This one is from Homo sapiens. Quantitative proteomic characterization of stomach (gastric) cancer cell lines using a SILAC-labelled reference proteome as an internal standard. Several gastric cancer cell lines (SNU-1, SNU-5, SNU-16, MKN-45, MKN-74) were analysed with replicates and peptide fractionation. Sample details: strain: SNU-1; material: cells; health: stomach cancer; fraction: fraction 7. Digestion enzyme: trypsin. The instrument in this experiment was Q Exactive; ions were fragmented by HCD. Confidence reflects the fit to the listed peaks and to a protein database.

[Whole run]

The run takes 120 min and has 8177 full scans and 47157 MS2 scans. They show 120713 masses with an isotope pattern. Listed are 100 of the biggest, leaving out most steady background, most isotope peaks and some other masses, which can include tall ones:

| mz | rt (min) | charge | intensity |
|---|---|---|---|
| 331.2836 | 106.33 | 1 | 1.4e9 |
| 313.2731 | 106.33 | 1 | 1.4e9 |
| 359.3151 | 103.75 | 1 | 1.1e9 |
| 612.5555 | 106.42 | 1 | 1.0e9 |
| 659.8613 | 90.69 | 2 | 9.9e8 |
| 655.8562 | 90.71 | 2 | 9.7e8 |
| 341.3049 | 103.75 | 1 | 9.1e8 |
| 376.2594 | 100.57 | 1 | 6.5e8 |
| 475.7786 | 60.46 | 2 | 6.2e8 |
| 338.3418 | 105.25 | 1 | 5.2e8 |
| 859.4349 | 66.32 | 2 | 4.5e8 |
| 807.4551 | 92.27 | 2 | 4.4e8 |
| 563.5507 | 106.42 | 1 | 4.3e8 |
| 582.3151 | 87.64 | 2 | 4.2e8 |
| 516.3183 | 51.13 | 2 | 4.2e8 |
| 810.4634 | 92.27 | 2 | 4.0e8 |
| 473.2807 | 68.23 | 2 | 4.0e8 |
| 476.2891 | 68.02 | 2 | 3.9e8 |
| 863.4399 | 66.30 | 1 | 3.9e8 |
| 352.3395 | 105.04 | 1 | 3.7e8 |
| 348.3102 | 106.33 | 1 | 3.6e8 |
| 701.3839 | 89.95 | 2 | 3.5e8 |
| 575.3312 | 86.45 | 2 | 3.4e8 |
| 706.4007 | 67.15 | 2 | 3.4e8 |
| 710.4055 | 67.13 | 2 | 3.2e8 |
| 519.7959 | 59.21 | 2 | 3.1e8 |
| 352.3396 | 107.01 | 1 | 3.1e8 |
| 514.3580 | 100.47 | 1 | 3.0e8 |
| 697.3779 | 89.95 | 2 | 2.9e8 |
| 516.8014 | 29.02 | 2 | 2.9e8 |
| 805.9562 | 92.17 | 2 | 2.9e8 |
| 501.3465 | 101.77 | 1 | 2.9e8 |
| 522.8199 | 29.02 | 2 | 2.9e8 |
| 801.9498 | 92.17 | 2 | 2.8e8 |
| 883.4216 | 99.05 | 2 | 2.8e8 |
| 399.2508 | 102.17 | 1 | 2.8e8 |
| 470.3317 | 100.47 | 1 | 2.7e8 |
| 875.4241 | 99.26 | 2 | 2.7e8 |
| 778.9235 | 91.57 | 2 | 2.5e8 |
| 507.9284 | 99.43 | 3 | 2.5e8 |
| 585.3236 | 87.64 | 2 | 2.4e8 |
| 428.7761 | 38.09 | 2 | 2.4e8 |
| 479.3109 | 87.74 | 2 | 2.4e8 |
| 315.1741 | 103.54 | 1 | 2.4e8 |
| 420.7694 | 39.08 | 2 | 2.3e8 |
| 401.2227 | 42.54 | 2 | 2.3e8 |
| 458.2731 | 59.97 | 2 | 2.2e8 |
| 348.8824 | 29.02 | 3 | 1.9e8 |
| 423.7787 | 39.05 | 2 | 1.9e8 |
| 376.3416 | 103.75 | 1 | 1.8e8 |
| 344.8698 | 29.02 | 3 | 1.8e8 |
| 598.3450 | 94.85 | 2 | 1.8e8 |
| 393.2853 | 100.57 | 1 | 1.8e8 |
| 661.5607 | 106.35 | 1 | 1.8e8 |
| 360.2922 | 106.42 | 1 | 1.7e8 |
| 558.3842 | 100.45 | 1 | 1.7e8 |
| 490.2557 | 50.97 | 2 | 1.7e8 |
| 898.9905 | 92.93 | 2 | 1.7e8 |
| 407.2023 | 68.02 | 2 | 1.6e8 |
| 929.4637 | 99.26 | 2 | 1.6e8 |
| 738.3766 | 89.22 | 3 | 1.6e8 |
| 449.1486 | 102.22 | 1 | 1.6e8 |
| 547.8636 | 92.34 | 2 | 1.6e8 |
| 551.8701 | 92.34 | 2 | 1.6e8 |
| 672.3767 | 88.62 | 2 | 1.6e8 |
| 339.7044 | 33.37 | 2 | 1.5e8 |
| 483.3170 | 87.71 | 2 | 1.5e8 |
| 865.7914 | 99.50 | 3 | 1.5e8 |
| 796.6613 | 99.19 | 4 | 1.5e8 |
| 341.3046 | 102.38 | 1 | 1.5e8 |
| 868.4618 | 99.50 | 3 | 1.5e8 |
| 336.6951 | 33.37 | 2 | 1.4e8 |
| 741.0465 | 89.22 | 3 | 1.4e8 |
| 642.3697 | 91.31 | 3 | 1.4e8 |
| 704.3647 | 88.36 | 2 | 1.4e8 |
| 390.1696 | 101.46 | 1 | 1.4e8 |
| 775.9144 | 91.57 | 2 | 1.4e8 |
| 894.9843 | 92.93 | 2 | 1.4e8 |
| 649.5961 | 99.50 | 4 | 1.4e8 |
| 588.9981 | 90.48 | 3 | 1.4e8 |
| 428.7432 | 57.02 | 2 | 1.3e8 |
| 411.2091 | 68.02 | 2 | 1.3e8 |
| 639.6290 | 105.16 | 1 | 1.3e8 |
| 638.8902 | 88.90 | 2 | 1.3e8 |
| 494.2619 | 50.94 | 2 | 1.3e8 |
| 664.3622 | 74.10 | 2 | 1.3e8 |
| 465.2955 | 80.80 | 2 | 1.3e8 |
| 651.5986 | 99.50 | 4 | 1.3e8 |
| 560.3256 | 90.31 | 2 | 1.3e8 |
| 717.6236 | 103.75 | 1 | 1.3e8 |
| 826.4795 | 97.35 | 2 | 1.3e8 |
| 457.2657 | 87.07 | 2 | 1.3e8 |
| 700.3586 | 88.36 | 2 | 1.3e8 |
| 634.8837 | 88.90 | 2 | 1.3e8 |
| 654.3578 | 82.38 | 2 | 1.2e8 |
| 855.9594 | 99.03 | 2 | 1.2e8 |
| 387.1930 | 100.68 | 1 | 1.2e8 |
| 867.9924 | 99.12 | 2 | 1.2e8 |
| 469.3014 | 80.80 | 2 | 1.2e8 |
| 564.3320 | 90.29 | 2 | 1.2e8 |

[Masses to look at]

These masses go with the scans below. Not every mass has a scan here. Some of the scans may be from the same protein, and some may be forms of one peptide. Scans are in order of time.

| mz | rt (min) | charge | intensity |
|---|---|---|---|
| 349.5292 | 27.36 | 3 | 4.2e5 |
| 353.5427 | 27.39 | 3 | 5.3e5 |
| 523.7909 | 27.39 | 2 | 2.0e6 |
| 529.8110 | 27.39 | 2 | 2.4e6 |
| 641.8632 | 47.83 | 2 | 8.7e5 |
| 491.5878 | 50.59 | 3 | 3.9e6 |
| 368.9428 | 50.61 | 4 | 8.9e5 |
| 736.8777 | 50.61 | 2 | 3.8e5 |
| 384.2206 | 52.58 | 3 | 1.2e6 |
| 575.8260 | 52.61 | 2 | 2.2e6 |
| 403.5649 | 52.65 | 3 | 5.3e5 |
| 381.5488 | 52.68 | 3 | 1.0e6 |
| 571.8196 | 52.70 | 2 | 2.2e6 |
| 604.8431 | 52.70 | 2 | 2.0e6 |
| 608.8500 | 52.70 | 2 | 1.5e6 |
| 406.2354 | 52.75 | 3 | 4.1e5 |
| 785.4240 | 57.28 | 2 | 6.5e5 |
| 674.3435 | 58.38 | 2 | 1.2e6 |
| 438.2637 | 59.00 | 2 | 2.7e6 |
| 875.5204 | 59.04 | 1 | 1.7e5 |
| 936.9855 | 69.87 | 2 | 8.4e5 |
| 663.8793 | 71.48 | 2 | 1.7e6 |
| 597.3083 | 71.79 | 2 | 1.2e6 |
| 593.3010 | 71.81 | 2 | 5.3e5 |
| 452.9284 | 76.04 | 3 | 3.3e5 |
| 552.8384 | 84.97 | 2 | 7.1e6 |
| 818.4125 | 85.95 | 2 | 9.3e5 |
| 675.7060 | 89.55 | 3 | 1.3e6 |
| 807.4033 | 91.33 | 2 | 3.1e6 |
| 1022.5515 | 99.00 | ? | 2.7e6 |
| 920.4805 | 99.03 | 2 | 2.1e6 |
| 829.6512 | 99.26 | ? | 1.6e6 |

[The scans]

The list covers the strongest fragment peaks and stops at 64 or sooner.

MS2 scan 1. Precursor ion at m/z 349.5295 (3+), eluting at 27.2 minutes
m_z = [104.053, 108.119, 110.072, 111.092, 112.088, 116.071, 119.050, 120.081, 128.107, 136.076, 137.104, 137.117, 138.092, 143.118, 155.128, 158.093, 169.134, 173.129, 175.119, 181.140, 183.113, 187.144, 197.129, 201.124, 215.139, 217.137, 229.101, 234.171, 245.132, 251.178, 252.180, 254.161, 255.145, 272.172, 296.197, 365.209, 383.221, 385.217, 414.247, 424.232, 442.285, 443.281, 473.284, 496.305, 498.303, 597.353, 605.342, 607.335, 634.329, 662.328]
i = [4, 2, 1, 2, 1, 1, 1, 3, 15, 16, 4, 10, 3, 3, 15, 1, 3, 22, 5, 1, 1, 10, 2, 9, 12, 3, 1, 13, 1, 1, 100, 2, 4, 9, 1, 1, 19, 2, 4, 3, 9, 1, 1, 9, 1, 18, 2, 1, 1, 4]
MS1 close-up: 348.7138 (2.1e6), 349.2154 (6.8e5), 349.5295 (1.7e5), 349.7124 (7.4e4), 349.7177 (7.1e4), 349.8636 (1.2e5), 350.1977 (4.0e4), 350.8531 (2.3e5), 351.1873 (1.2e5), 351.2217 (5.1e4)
Rank 1: RPSTYGIPR
Assignment confidence: 0.99
From: General transcription factor II-I (GTF2I, P78347)
Annotation: {"112.09": "Imm-R-NH3", "136.08": "Imm-Y", "158.09": "y(1)-NH3", "175.12": "y(1)", "254.16": "b(2)", "255.15": "y(2)-NH3", "272.17": "y(2)", "424.23": "b(4)-H2O", "605.34": "y(5)", "634.33": "a(6)", "662.33": "b(6)"}

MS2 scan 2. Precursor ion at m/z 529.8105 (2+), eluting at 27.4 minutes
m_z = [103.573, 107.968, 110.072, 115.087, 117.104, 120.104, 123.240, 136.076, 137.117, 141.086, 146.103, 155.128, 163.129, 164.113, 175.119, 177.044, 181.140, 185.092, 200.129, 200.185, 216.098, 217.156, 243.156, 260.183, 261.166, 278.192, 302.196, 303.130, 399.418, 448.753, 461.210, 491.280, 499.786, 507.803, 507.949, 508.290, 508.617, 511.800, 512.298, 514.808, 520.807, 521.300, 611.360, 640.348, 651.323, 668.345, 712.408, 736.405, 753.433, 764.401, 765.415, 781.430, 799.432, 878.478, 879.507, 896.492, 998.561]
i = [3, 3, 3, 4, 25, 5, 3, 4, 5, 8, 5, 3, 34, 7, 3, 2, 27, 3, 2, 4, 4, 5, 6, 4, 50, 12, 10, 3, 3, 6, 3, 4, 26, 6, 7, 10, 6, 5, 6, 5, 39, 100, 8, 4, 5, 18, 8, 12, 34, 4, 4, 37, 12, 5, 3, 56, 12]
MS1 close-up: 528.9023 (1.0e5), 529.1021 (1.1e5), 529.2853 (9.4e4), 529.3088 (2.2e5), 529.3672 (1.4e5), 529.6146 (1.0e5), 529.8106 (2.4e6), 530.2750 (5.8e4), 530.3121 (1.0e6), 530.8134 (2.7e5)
Rank 1: R(+6.02)PSTYGIPR(+6.02)
Assignment confidence: 0.99
From: General transcription factor II-I (GTF2I, P78347)
Annotation: {"136.08": "Imm-Y", "163.13": "y(1)-H2O", "164.11": "y(1)-NH3", "181.14": "y(1)", "185.09": "int PS", "243.16": "b(2)-NH3", "260.18": "b(2)", "261.17": "y(2)-NH3", "278.19": "y(2)", "448.75": "y(8)++", "520.81": "parent-H2O++", "521.30": "parent-NH3++", "611.36": "y(5)", "640.35": "a(6)", "651.32": "b(6)-NH3", "668.35": "b(6)", "712.41": "y(6)", "753.43": "a(7)", "764.40": "b(7)-NH3", "781.43": "b(7)", "799.43": "y(7)", "878.48": "b(8)", "896.49": "y(8)"}

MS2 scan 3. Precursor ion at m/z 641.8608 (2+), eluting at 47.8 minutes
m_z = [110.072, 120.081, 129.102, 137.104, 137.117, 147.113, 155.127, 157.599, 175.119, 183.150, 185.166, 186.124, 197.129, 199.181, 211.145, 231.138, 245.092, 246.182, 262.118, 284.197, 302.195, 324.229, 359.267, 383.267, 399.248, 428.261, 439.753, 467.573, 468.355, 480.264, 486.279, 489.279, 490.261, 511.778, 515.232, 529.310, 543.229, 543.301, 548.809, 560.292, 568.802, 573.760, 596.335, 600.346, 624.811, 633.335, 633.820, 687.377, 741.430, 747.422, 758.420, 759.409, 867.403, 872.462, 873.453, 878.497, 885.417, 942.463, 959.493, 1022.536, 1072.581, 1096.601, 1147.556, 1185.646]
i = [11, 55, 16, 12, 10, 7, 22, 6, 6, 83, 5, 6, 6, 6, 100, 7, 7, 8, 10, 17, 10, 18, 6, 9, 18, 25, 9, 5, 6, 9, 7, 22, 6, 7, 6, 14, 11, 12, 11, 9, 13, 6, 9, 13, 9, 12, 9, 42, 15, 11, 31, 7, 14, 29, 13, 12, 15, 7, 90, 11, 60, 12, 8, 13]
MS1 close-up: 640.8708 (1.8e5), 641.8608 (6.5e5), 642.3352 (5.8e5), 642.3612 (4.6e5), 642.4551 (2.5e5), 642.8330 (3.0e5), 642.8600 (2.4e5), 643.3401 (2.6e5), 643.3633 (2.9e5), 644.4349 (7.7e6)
Rank 1: PLLSNASATPVGR
Assignment confidence: 0.99
From: Anillin (ANLN, Q9NQW6)
Annotation: {"175.12": "y(1)", "183.15": "a(2)", "197.13": "int PV", "211.15": "b(2)", "324.23": "b(3)", "428.26": "y(4)", "529.31": "y(5)", "596.34": "b(6)", "600.35": "y(6)", "633.34": "parent-NH3++", "687.38": "y(7)", "758.42": "y(8)", "872.46": "y(9)", "942.46": "y(10)-NH3", "959.49": "y(10)", "1072.58": "y(11)", "1185.65": "y(12)"}

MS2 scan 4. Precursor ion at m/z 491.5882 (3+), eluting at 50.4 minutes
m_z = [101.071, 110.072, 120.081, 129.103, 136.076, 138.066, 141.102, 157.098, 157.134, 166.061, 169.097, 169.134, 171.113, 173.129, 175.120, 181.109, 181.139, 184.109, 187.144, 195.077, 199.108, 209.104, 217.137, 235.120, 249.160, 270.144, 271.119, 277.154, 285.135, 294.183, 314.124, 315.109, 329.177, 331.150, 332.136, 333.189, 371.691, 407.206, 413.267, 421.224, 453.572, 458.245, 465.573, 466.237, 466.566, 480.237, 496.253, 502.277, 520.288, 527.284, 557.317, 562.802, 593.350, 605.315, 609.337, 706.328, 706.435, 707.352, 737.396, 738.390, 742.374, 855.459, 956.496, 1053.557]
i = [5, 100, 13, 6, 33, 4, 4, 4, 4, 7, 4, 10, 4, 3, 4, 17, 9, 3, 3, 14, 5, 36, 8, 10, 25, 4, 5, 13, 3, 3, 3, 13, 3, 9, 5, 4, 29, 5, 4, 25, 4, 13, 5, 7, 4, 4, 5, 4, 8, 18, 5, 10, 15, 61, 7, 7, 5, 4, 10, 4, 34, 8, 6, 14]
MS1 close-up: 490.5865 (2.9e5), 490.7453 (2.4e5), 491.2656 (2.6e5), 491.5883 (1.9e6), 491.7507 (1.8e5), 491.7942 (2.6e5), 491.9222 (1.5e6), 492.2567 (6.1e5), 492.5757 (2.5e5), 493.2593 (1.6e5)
Rank 1: NPHAPTIHFNYR(+6.02)
Assignment confidence: 0.99
From: Oxygen-dependent coproporphyrinogen-III oxidase, mitochondrial (CPOX, P36551)
Annotation: {"110.07": "Imm-H", "120.08": "Imm-F", "136.08": "Imm-Y", "141.10": "int AP-CO", "169.10": "int AP", "171.11": "int PT-CO", "181.11": "int HA-CO", "181.14": "y(1)", "184.11": "a(2)", "195.08": "b(2)-NH3", "199.11": "int PT", "209.10": "int HA", "235.12": "int PH", "270.14": "int APT", "285.14": "int HF", "331.15": "b(3)-H2O", "332.14": "b(3)-NH3", "371.69": "y(5)++", "407.21": "int HAPT", "421.22": "y(10)+++", "453.57": "y(11)+++", "458.25": "y(3)", "527.28": "y(8)++", "562.80": "y(9)++", "605.32": "y(4)", "742.37": "y(5)", "855.46": "y(6)", "1053.56": "y(8)"}

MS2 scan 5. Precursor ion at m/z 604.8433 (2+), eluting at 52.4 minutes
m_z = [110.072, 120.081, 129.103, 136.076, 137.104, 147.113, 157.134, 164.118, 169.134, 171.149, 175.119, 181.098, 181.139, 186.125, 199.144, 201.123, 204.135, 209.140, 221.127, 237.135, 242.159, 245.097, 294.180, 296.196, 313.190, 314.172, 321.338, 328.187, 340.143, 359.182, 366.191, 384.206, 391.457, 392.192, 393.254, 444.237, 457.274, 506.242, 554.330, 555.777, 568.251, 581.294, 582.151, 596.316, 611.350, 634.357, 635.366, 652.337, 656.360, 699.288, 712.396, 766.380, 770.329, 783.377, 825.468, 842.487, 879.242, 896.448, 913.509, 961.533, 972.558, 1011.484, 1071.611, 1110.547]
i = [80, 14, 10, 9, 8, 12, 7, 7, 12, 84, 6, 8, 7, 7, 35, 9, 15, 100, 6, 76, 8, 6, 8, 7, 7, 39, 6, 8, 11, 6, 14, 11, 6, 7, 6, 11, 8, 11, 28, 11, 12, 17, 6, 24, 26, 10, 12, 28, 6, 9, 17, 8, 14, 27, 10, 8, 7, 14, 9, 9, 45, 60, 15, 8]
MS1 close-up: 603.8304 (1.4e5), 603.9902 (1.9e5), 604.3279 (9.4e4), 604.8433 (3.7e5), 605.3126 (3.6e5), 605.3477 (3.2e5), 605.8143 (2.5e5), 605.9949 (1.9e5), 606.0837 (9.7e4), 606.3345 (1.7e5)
Rank 1: HVFLTGPPGVGK
Assignment confidence: 0.99
From: Cancer-related nucleoside-triphosphatase (NTPCR, Q9BSD7)
Annotation: {"110.07": "Imm-H", "120.08": "Imm-F", "129.10": "y(1)-H2O", "147.11": "y(1)", "186.13": "y(2)-H2O", "204.14": "y(2)", "209.14": "a(2)", "237.14": "b(2)", "328.19": "b(6)++", "366.19": "b(3)-H2O", "384.21": "b(3)", "457.27": "y(5)", "554.33": "y(6)", "611.35": "y(7)", "712.40": "y(8)", "825.47": "y(9)", "972.56": "y(10)", "1071.61": "y(11)"}

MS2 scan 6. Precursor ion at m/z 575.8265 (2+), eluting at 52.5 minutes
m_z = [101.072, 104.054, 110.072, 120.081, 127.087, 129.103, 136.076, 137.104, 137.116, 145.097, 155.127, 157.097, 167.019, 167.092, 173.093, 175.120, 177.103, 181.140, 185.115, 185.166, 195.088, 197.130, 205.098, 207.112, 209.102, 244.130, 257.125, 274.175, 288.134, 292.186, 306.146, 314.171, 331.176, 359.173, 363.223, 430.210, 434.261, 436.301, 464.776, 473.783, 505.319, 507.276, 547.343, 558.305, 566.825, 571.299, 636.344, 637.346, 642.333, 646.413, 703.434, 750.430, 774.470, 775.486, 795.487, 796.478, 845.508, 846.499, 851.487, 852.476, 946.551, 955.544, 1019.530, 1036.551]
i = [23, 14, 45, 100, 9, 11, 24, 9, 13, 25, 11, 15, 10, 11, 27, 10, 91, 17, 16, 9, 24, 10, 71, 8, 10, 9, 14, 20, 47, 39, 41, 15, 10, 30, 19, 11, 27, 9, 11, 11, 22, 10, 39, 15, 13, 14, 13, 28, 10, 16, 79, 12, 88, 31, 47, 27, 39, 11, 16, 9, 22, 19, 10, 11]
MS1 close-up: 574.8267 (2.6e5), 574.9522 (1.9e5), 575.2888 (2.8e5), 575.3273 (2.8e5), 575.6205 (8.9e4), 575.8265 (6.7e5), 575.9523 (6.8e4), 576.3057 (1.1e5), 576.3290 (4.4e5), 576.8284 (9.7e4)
Rank 1: GFTAAGVLAAHK(+8.01)
Assignment confidence: 0.99
From: Pyrroline-5-carboxylate reductase 1, mitochondrial (PYCR1, P32322)
Annotation: {"110.07": "Imm-H", "120.08": "Imm-F", "129.10": "int GV-CO", "137.12": "y(1)-H2O", "145.10": "int TA-CO", "155.13": "y(1)", "157.10": "int GV", "173.09": "int TA", "177.10": "a(2)", "205.10": "b(2)", "209.10": "int AH", "244.13": "int TAA", "274.18": "y(2)-H2O", "288.13": "b(3)-H2O", "292.19": "y(2)", "306.15": "b(3)", "359.17": "b(4)-H2O", "363.22": "y(3)", "430.21": "b(5)-H2O", "434.26": "y(4)", "464.78": "y(10)-H2O++", "473.78": "y(10)++", "547.34": "y(5)", "566.83": "parent-H2O++", "646.41": "y(6)", "703.43": "y(7)", "774.47": "y(8)", "845.51": "y(9)", "946.55": "y(10)"}

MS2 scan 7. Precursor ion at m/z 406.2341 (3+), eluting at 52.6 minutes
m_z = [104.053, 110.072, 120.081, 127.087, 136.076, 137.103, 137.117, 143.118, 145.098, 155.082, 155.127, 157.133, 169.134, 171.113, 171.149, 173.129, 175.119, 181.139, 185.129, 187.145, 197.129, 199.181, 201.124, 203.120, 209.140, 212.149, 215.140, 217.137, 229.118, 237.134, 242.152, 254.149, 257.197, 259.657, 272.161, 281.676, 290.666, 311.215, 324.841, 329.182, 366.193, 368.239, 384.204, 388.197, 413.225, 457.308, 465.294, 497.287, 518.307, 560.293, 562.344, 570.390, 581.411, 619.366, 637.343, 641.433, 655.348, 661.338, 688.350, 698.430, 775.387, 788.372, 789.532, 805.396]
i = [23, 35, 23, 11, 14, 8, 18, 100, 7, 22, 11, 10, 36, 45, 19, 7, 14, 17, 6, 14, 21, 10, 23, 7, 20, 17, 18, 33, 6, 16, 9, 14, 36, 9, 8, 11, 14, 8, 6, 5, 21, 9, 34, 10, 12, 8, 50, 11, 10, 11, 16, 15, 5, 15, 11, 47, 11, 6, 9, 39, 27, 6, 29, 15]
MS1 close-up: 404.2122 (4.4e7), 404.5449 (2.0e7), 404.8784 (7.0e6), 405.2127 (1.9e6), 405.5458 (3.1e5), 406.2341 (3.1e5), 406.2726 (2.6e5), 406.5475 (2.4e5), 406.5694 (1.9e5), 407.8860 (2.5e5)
Against scan 5, this peptide measures about 8.01 Da heavier. Recurring here: that scan's b(2) and b(3). Shifted by that mass: that scan's y(1) to 155.13, y(2) to 212.15, y(5) to 465.29, y(6) to 562.34, y(7) to 619.37.
Rank 1: HVFLTGPPGVGK(+8.01)
Assignment confidence: 0.90
From: Cancer-related nucleoside-triphosphatase (NTPCR, Q9BSD7)
Annotation: {"110.07": "Imm-H", "120.08": "Imm-F", "137.12": "y(1)-H2O", "155.13": "y(1)", "209.14": "a(2)", "212.15": "y(2)", "237.13": "b(2)", "254.15": "int PGV", "272.16": "int LTG", "281.68": "y(6)++", "290.67": "b(5)-H2O++", "311.22": "y(3)", "366.19": "b(3)-H2O", "368.24": "y(4)", "384.20": "b(3)", "465.29": "y(5)", "497.29": "b(4)", "562.34": "y(6)", "619.37": "y(7)", "637.34": "b(6)-H2O"}

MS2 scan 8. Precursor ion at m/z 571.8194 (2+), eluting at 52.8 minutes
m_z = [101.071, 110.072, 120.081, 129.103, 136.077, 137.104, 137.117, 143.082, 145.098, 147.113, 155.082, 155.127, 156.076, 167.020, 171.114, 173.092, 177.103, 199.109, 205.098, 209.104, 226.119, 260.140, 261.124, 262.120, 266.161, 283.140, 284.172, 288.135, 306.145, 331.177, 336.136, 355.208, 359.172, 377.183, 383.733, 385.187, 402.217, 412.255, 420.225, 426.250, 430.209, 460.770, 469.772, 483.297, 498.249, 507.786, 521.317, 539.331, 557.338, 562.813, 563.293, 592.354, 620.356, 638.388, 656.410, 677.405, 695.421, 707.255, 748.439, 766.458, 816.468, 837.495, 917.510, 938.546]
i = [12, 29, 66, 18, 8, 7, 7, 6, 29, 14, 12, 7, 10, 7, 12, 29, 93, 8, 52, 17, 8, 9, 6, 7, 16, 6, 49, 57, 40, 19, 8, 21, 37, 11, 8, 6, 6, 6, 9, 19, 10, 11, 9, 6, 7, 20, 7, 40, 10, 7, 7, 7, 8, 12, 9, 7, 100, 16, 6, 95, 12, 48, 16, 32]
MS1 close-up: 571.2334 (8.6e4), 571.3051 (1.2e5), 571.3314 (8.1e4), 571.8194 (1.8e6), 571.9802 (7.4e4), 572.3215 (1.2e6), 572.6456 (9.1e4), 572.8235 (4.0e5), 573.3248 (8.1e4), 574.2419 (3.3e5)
Compared with scan 6, this peptide measures about 8.01 Da lighter. Shared peaks include that scan's b(2) and b(3). Moved by the same mass: that scan's y(1) to 147.11, y(2) to 284.17, y(3) to 355.21, y(4) to 426.25, y(5) to 539.33.
Rank 1: GFTAAGVLAAHK
Assignment confidence: 0.99
From: Pyrroline-5-carboxylate reductase 1, mitochondrial (PYCR1, P32322)
Annotation: {"110.07": "Imm-H", "120.08": "Imm-F", "129.10": "y(1)-H2O", "143.08": "int AA", "145.10": "int TA-CO", "147.11": "y(1)", "155.08": "int TA-H2O", "173.09": "int TA", "177.10": "a(2)", "205.10": "b(2)", "209.10": "int AH", "266.16": "y(2)-H2O", "284.17": "y(2)", "288.14": "b(3)-H2O", "306.15": "b(3)", "355.21": "y(3)", "359.17": "b(4)-H2O", "377.18": "b(4)", "383.73": "y(8)++", "426.25": "y(4)", "430.21": "b(5)-H2O", "460.77": "y(10)-H2O++", "469.77": "y(10)++", "539.33": "y(5)", "562.81": "parent-H2O++", "695.42": "y(7)", "766.46": "y(8)", "837.50": "y(9)", "938.55": "y(10)"}

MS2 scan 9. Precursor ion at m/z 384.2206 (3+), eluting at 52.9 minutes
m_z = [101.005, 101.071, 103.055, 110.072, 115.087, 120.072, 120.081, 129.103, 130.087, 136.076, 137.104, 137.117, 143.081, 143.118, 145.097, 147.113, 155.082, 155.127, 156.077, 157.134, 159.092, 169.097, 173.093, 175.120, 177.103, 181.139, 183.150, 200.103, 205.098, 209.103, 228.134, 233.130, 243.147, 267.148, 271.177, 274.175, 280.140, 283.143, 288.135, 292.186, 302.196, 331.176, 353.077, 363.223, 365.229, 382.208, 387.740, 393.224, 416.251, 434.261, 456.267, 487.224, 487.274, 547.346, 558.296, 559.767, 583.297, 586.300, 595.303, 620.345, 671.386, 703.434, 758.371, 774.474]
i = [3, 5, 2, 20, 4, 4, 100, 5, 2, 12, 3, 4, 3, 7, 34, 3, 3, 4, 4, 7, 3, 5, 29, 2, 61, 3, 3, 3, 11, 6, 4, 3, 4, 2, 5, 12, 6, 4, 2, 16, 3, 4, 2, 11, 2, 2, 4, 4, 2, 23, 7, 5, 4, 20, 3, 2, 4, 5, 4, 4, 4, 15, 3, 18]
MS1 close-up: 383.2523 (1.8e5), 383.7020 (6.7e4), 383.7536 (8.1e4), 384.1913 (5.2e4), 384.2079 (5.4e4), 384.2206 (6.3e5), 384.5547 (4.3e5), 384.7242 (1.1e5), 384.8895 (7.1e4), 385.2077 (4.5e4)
Same neutral mass as scan 6, at another charge and at about the same time. Recurring here: that scan's b(2), y(1), y(2), y(3), y(4), y(5), y(7) and y(8).
Rank 1: GFTAAGVLAAHK(+8.01)
Assignment confidence: 0.99
From: Pyrroline-5-carboxylate reductase 1, mitochondrial (PYCR1, P32322)
Annotation: {"110.07": "Imm-H", "115.09": "int AA-CO", "120.08": "Imm-F", "137.12": "y(1)-H2O", "143.08": "int AA", "145.10": "int TA-CO", "155.08": "int TA-H2O", "155.13": "y(1)", "173.09": "int TA", "177.10": "a(2)", "200.10": "int AAG", "205.10": "b(2)", "209.10": "int AH", "228.13": "int AGV", "274.18": "y(5)++", "280.14": "int AAH", "288.14": "b(3)-H2O", "292.19": "y(2)", "363.22": "y(3)", "387.74": "y(8)++", "393.22": "int LAAH", "416.25": "y(4)-H2O", "434.26": "y(4)", "547.35": "y(5)", "586.30": "b(7)-H2O", "703.43": "y(7)", "774.47": "y(8)"}

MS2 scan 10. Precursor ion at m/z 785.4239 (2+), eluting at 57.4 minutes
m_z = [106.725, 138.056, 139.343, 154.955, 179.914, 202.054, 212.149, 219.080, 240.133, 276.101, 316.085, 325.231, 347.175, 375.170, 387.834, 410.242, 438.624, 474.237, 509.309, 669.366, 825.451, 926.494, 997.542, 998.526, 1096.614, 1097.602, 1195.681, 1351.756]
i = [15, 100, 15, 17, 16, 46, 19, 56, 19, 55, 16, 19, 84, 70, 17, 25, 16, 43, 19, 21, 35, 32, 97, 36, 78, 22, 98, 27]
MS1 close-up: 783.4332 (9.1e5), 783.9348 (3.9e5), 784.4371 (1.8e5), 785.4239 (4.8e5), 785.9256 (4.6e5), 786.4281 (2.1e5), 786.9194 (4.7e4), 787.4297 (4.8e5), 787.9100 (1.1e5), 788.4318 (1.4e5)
Rank 1: AM(+15.99)GVVVATGVNTEIGK(+8.01)
Assignment confidence: 0.99
From: Sarcoplasmic/endoplasmic reticulum calcium ATPase 2 (ATP2A2, P16615)
Annotation: {"212.15": "y(2)", "219.08": "b(2)", "276.10": "b(3)", "325.23": "y(3)", "347.18": "a(4)", "375.17": "b(4)", "410.24": "b(5)-CH4SO", "474.24": "b(5)", "509.31": "b(6)-CH4SO", "669.37": "y(6)", "825.45": "y(8)", "926.49": "y(9)", "997.54": "y(10)", "1096.61": "y(11)", "1195.68": "y(12)", "1351.76": "y(14)"}

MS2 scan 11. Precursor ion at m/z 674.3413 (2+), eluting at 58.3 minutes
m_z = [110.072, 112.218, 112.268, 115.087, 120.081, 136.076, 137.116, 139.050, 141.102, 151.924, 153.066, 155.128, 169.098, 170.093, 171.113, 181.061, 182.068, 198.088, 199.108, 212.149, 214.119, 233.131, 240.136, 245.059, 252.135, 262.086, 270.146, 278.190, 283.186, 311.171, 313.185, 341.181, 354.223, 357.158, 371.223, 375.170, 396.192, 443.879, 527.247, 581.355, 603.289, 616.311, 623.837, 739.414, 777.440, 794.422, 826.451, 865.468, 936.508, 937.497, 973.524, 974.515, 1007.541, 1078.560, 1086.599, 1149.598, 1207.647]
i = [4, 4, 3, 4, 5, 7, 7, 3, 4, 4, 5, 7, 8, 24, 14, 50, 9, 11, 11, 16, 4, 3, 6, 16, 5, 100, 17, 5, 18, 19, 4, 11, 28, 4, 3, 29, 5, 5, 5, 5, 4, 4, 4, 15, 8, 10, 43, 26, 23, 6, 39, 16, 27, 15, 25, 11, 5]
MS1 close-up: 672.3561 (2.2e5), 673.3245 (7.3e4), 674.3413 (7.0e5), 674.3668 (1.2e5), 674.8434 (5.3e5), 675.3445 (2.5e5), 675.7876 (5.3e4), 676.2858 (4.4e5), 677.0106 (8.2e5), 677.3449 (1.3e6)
Rank 1: NM(+15.99)LFSGTNIAAGK(+8.01)
Assignment confidence: 0.90
From: Sarcoplasmic/endoplasmic reticulum calcium ATPase 2 (ATP2A2, P16615) (or a close relative)
Annotation: {"120.08": "Imm-F", "137.12": "y(1)-H2O", "155.13": "y(1)", "198.09": "b(2)-CH4SO", "212.15": "y(2)", "245.06": "b(2)-NH3", "262.09": "b(2)", "283.19": "y(3)", "311.17": "b(3)-CH4SO", "313.19": "int IAAG", "354.22": "y(4)", "357.16": "b(3)-H2O", "375.17": "b(3)", "581.36": "y(6)", "739.41": "y(8)", "826.45": "y(9)", "973.52": "y(10)", "1086.60": "y(11)"}

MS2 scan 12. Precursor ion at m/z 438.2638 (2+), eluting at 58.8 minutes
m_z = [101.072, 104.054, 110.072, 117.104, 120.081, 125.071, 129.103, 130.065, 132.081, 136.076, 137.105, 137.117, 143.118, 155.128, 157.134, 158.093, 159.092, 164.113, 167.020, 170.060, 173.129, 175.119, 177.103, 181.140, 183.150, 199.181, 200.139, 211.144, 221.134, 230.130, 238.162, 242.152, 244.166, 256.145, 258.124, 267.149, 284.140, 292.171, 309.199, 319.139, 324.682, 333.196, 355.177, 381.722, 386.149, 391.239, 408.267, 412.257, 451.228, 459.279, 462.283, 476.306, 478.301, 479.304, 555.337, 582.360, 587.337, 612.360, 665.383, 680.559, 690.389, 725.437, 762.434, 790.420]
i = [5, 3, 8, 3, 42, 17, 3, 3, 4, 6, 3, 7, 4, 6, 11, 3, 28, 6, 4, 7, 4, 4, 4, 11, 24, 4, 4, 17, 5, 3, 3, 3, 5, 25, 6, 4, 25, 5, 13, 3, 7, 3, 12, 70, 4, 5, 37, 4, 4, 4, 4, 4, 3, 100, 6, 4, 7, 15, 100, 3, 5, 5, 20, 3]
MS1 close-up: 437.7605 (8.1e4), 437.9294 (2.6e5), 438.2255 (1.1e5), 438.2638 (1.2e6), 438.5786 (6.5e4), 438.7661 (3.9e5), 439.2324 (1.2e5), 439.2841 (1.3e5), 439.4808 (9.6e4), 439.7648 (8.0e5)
Rank 1: LPWAVAGR(+6.02)
Assignment confidence: 0.99
From: Saccharopine dehydrogenase-like oxidoreductase (SCCPDH, Q8NBX0)
Annotation: {"159.09": "Imm-W", "164.11": "y(1)-NH3", "181.14": "y(1)", "183.15": "a(2)", "211.14": "b(2)", "221.13": "y(2)-NH3", "230.13": "int WA-CO", "238.16": "y(2)", "242.15": "int AVA", "256.15": "int PW-CO", "258.12": "int WA", "284.14": "int PW", "292.17": "y(3)-NH3", "309.20": "y(3)", "324.68": "y(6)-NH3++", "333.20": "y(6)++", "355.18": "int PWA", "381.72": "y(7)++", "391.24": "y(4)-NH3", "408.27": "y(4)", "479.30": "y(5)", "665.38": "y(6)", "762.43": "y(7)"}

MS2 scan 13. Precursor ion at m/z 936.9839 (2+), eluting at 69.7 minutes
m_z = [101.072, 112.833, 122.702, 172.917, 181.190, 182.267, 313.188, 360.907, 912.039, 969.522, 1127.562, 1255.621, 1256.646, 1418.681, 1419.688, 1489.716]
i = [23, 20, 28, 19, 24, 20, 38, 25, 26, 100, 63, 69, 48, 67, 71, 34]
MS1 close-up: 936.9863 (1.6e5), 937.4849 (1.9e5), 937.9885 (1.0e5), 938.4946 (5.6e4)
Rank 1: ALQAAYGASAPSMTSATLR(+6.02)
Assignment confidence: 0.90
From: Aldo-keto reductase family 7 member A3 (AKR7A3, O95154)
Annotation: {"1127.56": "y(11)", "1255.62": "y(13)", "1418.68": "y(14)", "1419.69": "y(14) iso1", "1489.72": "y(15)"}

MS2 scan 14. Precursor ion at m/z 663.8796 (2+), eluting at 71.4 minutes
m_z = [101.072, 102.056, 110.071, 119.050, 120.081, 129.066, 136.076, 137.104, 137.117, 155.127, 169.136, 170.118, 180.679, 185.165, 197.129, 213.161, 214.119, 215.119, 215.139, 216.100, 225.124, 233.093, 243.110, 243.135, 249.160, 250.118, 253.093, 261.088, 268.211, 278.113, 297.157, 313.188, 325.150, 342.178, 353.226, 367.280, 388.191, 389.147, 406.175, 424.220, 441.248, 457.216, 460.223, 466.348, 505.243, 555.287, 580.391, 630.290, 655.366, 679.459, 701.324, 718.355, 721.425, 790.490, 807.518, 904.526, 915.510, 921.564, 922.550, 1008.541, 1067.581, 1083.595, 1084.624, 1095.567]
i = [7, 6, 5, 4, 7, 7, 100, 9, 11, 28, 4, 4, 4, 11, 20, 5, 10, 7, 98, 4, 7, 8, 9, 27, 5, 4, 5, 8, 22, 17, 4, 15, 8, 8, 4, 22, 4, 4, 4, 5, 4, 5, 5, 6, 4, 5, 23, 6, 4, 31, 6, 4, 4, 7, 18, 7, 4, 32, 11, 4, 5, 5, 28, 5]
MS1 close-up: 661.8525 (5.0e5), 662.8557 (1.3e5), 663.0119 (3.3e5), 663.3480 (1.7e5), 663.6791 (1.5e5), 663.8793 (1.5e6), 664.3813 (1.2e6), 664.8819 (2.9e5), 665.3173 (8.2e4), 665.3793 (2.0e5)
Rank 1: EIYNQVNVVLK(+8.01)
Assignment confidence: 0.99
From: CYFIP-related Rac1 interactor B (CYRIB, Q9NUQ9)
Annotation: {"101.07": "Imm-Q", "102.06": "a(1)", "136.08": "Imm-Y", "137.12": "y(1)-H2O", "155.13": "y(1)", "185.17": "int VL-CO", "213.16": "int VL", "214.12": "int VN", "215.14": "a(2)", "225.12": "b(2)-H2O", "243.11": "int NQ", "243.14": "b(2)", "250.12": "int YN-CO", "268.21": "y(2)", "278.11": "int YN", "313.19": "int VNV", "342.18": "int NQV", "367.28": "y(3)", "388.19": "b(3)-H2O", "406.18": "int YNQ", "441.25": "int QVNV", "466.35": "y(4)", "505.24": "int YNQV", "580.39": "y(5)", "630.29": "b(5)-H2O", "655.37": "parent-NH3++", "679.46": "y(6)", "790.49": "y(7)-NH3", "807.52": "y(7)", "904.53": "y(8)-NH3", "921.56": "y(8)", "1084.62": "y(9)"}

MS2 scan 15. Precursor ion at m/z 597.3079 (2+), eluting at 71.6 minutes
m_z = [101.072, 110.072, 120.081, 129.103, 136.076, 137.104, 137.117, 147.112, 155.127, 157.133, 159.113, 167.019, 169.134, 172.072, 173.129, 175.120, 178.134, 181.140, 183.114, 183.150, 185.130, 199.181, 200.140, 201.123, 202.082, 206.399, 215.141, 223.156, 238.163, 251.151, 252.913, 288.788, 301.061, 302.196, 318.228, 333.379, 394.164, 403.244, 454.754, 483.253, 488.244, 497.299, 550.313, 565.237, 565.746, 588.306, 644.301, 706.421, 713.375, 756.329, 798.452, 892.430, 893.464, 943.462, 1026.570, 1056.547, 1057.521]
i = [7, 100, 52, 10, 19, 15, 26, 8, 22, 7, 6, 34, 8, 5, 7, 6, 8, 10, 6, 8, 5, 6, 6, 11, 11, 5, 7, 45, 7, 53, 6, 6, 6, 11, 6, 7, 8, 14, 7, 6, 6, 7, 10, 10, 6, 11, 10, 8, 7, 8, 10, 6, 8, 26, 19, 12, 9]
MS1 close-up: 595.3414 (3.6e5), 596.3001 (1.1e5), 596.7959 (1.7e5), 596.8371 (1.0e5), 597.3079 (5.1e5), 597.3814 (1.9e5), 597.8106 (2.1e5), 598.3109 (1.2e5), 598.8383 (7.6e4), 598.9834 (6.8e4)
Rank 1: HLTEYFTFK(+8.01)
Assignment confidence: 0.99
From: Protein phosphatase 3 catalytic subunit alpha (PPP3CA, Q08209) (or a close relative)
Annotation: {"110.07": "Imm-H", "120.08": "Imm-F", "136.08": "Imm-Y", "137.12": "y(1)-H2O", "155.13": "y(1)", "215.14": "int LT", "223.16": "a(2)", "251.15": "b(2)", "302.20": "y(2)", "394.16": "int TEY", "403.24": "y(3)", "550.31": "y(4)", "588.31": "parent-H2O++", "644.30": "b(5)", "713.38": "y(5)", "892.43": "b(7)", "943.46": "y(7)", "1056.55": "y(8)"}

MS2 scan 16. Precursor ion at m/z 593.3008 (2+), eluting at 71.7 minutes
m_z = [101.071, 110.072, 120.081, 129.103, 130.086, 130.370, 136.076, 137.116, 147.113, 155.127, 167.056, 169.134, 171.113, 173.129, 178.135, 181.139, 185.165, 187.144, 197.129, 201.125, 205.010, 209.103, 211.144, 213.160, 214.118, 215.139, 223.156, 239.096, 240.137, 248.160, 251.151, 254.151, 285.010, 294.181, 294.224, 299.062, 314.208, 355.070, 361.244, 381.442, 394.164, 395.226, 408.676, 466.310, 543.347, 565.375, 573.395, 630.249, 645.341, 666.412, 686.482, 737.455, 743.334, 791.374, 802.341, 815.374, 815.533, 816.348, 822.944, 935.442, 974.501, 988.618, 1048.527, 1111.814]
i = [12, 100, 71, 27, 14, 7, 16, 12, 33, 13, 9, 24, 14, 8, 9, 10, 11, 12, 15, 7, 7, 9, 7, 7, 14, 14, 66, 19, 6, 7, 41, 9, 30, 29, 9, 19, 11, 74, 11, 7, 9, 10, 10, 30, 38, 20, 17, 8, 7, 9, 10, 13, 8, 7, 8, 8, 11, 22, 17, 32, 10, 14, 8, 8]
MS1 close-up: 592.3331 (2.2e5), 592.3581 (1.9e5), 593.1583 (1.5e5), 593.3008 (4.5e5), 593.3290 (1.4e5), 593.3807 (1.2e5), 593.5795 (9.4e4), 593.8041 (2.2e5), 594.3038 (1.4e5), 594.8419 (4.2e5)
Relative to scan 15, this peptide measures about 8.01 Da lighter. Shared peaks include scan 15's b(2). Moved by the same mass: that scan's y(1) to 147.11, y(2) to 294.18, y(3) to 395.23, y(7) to 935.44, y(8) to 1048.53.
Rank 1: HLTEYFTFK
Assignment confidence: 0.95
From: Protein phosphatase 3 catalytic subunit alpha (PPP3CA, Q08209) (or a close relative)
Annotation: {"110.07": "Imm-H", "120.08": "Imm-F", "129.10": "y(1)-H2O", "130.09": "y(1)-NH3", "136.08": "Imm-Y", "147.11": "y(1)", "223.16": "a(2)", "251.15": "b(2)", "294.18": "y(2)", "395.23": "y(3)", "791.37": "b(6)", "935.44": "y(7)", "1048.53": "y(8)"}

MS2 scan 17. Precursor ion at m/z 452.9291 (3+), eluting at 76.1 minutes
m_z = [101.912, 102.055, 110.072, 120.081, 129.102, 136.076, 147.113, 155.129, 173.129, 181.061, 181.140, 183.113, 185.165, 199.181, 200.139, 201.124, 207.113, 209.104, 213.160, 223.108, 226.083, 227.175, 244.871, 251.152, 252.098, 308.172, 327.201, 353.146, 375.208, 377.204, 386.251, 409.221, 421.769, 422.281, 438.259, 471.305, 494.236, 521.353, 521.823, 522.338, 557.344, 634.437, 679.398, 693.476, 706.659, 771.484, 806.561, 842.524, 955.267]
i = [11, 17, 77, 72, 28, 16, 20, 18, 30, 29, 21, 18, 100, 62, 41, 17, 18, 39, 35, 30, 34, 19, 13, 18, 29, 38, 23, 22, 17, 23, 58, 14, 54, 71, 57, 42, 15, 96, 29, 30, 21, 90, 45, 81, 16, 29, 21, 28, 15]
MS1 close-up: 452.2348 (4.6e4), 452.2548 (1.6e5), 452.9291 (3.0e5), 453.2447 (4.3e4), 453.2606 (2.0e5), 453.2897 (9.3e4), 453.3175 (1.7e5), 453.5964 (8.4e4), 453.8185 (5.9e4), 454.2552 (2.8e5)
Rank 1: ENATVAHLVGALR(+6.02)
Assignment confidence: 0.99
From: FAS-associated death domain protein (FADD, Q13158)
Annotation: {"102.06": "a(1)", "110.07": "Imm-H", "181.14": "y(1)", "226.08": "b(2)-H2O", "308.17": "int VAH", "386.25": "y(7)++", "409.22": "int TVAH", "421.77": "y(8)++", "422.28": "y(4)", "471.31": "y(9)++", "521.35": "y(5)", "521.82": "y(10)++", "557.34": "y(11)++", "634.44": "y(6)", "771.48": "y(7)", "842.52": "y(8)"}

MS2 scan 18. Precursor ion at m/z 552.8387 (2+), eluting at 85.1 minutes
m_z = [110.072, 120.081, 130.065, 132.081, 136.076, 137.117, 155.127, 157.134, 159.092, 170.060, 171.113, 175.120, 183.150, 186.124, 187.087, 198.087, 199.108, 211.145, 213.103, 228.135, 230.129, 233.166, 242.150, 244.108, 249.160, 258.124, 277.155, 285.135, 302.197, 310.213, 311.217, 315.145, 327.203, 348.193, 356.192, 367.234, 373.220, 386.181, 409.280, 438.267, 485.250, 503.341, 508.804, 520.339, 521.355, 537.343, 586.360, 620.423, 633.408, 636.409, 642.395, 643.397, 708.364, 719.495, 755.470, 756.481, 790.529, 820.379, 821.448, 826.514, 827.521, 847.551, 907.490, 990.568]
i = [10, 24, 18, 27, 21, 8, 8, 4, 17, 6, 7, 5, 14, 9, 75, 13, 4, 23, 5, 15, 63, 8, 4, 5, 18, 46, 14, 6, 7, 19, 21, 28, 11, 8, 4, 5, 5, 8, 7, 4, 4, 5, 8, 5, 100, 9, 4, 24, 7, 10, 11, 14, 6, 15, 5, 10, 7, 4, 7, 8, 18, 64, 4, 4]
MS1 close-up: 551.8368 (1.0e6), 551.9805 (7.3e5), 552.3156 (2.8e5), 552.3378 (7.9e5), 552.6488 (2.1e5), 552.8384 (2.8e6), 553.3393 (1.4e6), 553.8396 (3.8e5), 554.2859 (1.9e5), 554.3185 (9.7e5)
Rank 1: AWGAVVPLVGK(+8.01)
Assignment confidence: 0.99
From: CYFIP-related Rac1 interactor B (CYRIB, Q9NUQ9)
Annotation: {"137.12": "y(1)-H2O", "155.13": "y(1)", "159.09": "Imm-W", "171.11": "int AV", "183.15": "int PL-CO", "211.15": "int PL", "228.14": "int GAV", "230.13": "a(2)", "244.11": "int WG", "258.12": "b(2)", "310.21": "int VPL", "311.22": "y(3)", "315.15": "b(3)", "327.20": "int GAVV", "367.23": "int AVVP", "386.18": "b(4)", "409.28": "int VVPL", "485.25": "b(5)", "508.80": "y(10)-NH3++", "521.36": "y(5)", "620.42": "y(6)", "719.50": "y(7)", "790.53": "y(8)", "847.55": "y(9)"}

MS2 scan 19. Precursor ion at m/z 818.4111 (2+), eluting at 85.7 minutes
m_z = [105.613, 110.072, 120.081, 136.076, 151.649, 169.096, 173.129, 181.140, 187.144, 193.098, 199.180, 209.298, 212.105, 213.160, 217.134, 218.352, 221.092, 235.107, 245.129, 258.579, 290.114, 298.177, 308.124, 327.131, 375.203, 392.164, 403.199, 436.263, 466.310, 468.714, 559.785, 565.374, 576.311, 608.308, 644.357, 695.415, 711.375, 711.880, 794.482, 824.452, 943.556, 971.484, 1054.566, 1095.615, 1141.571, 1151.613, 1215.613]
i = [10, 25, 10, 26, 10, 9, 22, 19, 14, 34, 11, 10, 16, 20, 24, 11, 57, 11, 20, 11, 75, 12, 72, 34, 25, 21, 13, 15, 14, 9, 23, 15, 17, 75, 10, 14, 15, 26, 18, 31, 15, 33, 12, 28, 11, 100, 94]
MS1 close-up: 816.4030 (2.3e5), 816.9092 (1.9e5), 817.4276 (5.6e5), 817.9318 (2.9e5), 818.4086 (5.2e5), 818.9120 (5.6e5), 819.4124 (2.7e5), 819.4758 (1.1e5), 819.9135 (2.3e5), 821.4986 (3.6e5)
Rank 1: GYSIPFM(+15.99)GSDVSVVR(+6.02)
Assignment confidence: 0.99
From: Saccharopine dehydrogenase-like oxidoreductase (SCCPDH, Q8NBX0)
Annotation: {"120.08": "Imm-F", "136.08": "Imm-Y", "181.14": "y(1)", "193.10": "a(2)", "217.13": "int PF-CO", "221.09": "b(2)", "245.13": "int PF", "290.11": "b(3)-H2O", "298.18": "int SIP", "308.12": "b(3)", "392.16": "int PFM(+15.99)", "403.20": "b(4)-H2O", "466.31": "y(4)", "559.79": "y(10)++", "565.37": "y(5)", "576.31": "y(11)-CH4SO++", "608.31": "y(11)++", "824.45": "y(8)", "971.48": "y(9)", "1054.57": "y(10)-CH4SO", "1151.61": "y(11)-CH4SO", "1215.61": "y(11)"}

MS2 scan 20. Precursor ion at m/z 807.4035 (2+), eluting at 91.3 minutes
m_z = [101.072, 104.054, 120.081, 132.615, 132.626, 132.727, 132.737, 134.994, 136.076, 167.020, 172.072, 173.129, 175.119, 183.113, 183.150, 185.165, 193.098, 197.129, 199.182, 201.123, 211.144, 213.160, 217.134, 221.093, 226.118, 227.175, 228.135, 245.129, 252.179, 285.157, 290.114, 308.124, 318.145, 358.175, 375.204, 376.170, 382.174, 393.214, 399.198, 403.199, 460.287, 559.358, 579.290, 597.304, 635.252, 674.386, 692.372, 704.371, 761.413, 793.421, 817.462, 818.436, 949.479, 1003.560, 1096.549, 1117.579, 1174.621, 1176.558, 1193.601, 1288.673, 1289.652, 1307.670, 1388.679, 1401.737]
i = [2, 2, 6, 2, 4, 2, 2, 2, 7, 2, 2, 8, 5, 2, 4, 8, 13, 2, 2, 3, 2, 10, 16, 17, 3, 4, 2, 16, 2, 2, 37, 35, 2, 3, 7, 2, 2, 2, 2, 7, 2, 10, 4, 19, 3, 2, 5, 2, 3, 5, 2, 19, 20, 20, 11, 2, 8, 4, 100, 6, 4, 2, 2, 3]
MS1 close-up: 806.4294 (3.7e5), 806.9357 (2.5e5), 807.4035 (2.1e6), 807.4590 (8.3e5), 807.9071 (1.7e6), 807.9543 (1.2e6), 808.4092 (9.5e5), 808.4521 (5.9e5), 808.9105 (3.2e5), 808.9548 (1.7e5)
Relative to scan 19, the neutral mass is about 22.02 Da lighter. Shared peaks include that scan's b(2) and b(3). Moved by the same mass, divided by the ion's charge: that scan's y(9) to 949.48, y(11) to 1193.60, y(11)++ to 597.30.
Rank 1: GYSIPFMGSDVSVVR
Assignment confidence: 0.99
From: Saccharopine dehydrogenase-like oxidoreductase (SCCPDH, Q8NBX0)
Annotation: {"104.05": "Imm-M", "120.08": "Imm-F", "136.08": "Imm-Y", "173.13": "int SI-CO", "175.12": "y(1)", "183.11": "int SI-H2O", "183.15": "int IP-CO", "193.10": "a(2)", "201.12": "int SI", "211.14": "int IP", "217.13": "int PF-CO", "221.09": "b(2)", "245.13": "int PF", "290.11": "b(3)-H2O", "308.12": "b(3)", "376.17": "int PFM", "403.20": "b(4)-H2O", "460.29": "y(4)", "559.36": "y(5)", "597.30": "y(11)++", "635.25": "int PFMGSD", "674.39": "y(6)", "761.41": "y(7)", "818.44": "y(8)", "949.48": "y(9)", "1096.55": "y(10)", "1193.60": "y(11)", "1288.67": "y(12)-H2O", "1289.65": "y(12)-NH3"}

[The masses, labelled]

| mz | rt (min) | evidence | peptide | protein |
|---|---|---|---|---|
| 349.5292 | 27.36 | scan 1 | RPSTYGIPR | GTF2I |
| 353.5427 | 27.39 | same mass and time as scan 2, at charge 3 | R(+6.02)PSTYGIPR(+6.02) | GTF2I |
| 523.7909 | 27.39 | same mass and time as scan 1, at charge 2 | RPSTYGIPR | GTF2I |
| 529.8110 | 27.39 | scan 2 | R(+6.02)PSTYGIPR(+6.02) | GTF2I |
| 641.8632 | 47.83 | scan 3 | PLLSNASATPVGR | ANLN |
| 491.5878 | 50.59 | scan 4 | NPHAPTIHFNYR(+6.02) | CPOX |
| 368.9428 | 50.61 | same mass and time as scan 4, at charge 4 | NPHAPTIHFNYR(+6.02) | CPOX |
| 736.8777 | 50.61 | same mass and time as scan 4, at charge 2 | NPHAPTIHFNYR(+6.02) | CPOX |
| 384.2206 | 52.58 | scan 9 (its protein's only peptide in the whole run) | GFTAAGVLAAHK(+8.01) | PYCR1 (rests on one peptide) |
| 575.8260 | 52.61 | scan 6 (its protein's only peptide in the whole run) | GFTAAGVLAAHK(+8.01) | PYCR1 (rests on one peptide) |
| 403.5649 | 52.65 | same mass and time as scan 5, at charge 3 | HVFLTGPPGVGK | NTPCR |
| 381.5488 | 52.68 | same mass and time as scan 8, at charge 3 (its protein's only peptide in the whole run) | GFTAAGVLAAHK | PYCR1 (rests on one peptide) |
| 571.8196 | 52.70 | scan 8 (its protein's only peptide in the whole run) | GFTAAGVLAAHK | PYCR1 (rests on one peptide) |
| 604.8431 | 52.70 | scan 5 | HVFLTGPPGVGK | NTPCR |
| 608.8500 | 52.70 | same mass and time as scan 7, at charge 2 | HVFLTGPPGVGK(+8.01) | NTPCR |
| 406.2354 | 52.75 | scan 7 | HVFLTGPPGVGK(+8.01) | NTPCR |
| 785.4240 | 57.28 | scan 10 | AM(+15.99)GVVVATGVNTEIGK(+8.01) | ATP2A2 |
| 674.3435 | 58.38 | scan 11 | NM(+15.99)LFSGTNIAAGK(+8.01) | ATP2A2 (or a close relative) |
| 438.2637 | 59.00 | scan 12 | LPWAVAGR(+6.02) | SCCPDH |
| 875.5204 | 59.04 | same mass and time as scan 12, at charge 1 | LPWAVAGR(+6.02) | SCCPDH |
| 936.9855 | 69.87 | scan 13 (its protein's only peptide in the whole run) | ALQAAYGASAPSMTSATLR(+6.02) | AKR7A3 (rests on one peptide) |
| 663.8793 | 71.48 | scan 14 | EIYNQVNVVLK(+8.01) | CYRIB |
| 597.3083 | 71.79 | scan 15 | HLTEYFTFK(+8.01) | PPP3CA (or a close relative) |
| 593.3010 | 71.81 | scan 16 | HLTEYFTFK | PPP3CA (or a close relative) |
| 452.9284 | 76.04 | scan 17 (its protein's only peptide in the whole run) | ENATVAHLVGALR(+6.02) | FADD (rests on one peptide) |
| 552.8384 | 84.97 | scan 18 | AWGAVVPLVGK(+8.01) | CYRIB |
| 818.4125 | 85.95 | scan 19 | GYSIPFM(+15.99)GSDVSVVR(+6.02) | SCCPDH |
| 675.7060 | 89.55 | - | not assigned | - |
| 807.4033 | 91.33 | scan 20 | GYSIPFMGSDVSVVR | SCCPDH |
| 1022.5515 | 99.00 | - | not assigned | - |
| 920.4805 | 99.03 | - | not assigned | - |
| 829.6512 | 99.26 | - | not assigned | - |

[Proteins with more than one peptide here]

- Scans 10 and 11: 2 peptides of Sarcoplasmic/endoplasmic reticulum calcium ATPase 2 (ATP2A2, P16615). These scans cover residues 206-234 of its 1042 residues. 1 of the peptides could also come from a close relative.
- Scans 12, 19 and 20: 2 peptides of Saccharopine dehydrogenase-like oxidoreductase (SCCPDH, Q8NBX0). These scans cover residues 40-47 and 243-257 of its 429 residues.
- Scans 14 and 18: 2 peptides of CYFIP-related Rac1 interactor B (CYRIB, Q9NUQ9). These scans cover residues 34-44 and 79-89 of its 324 residues.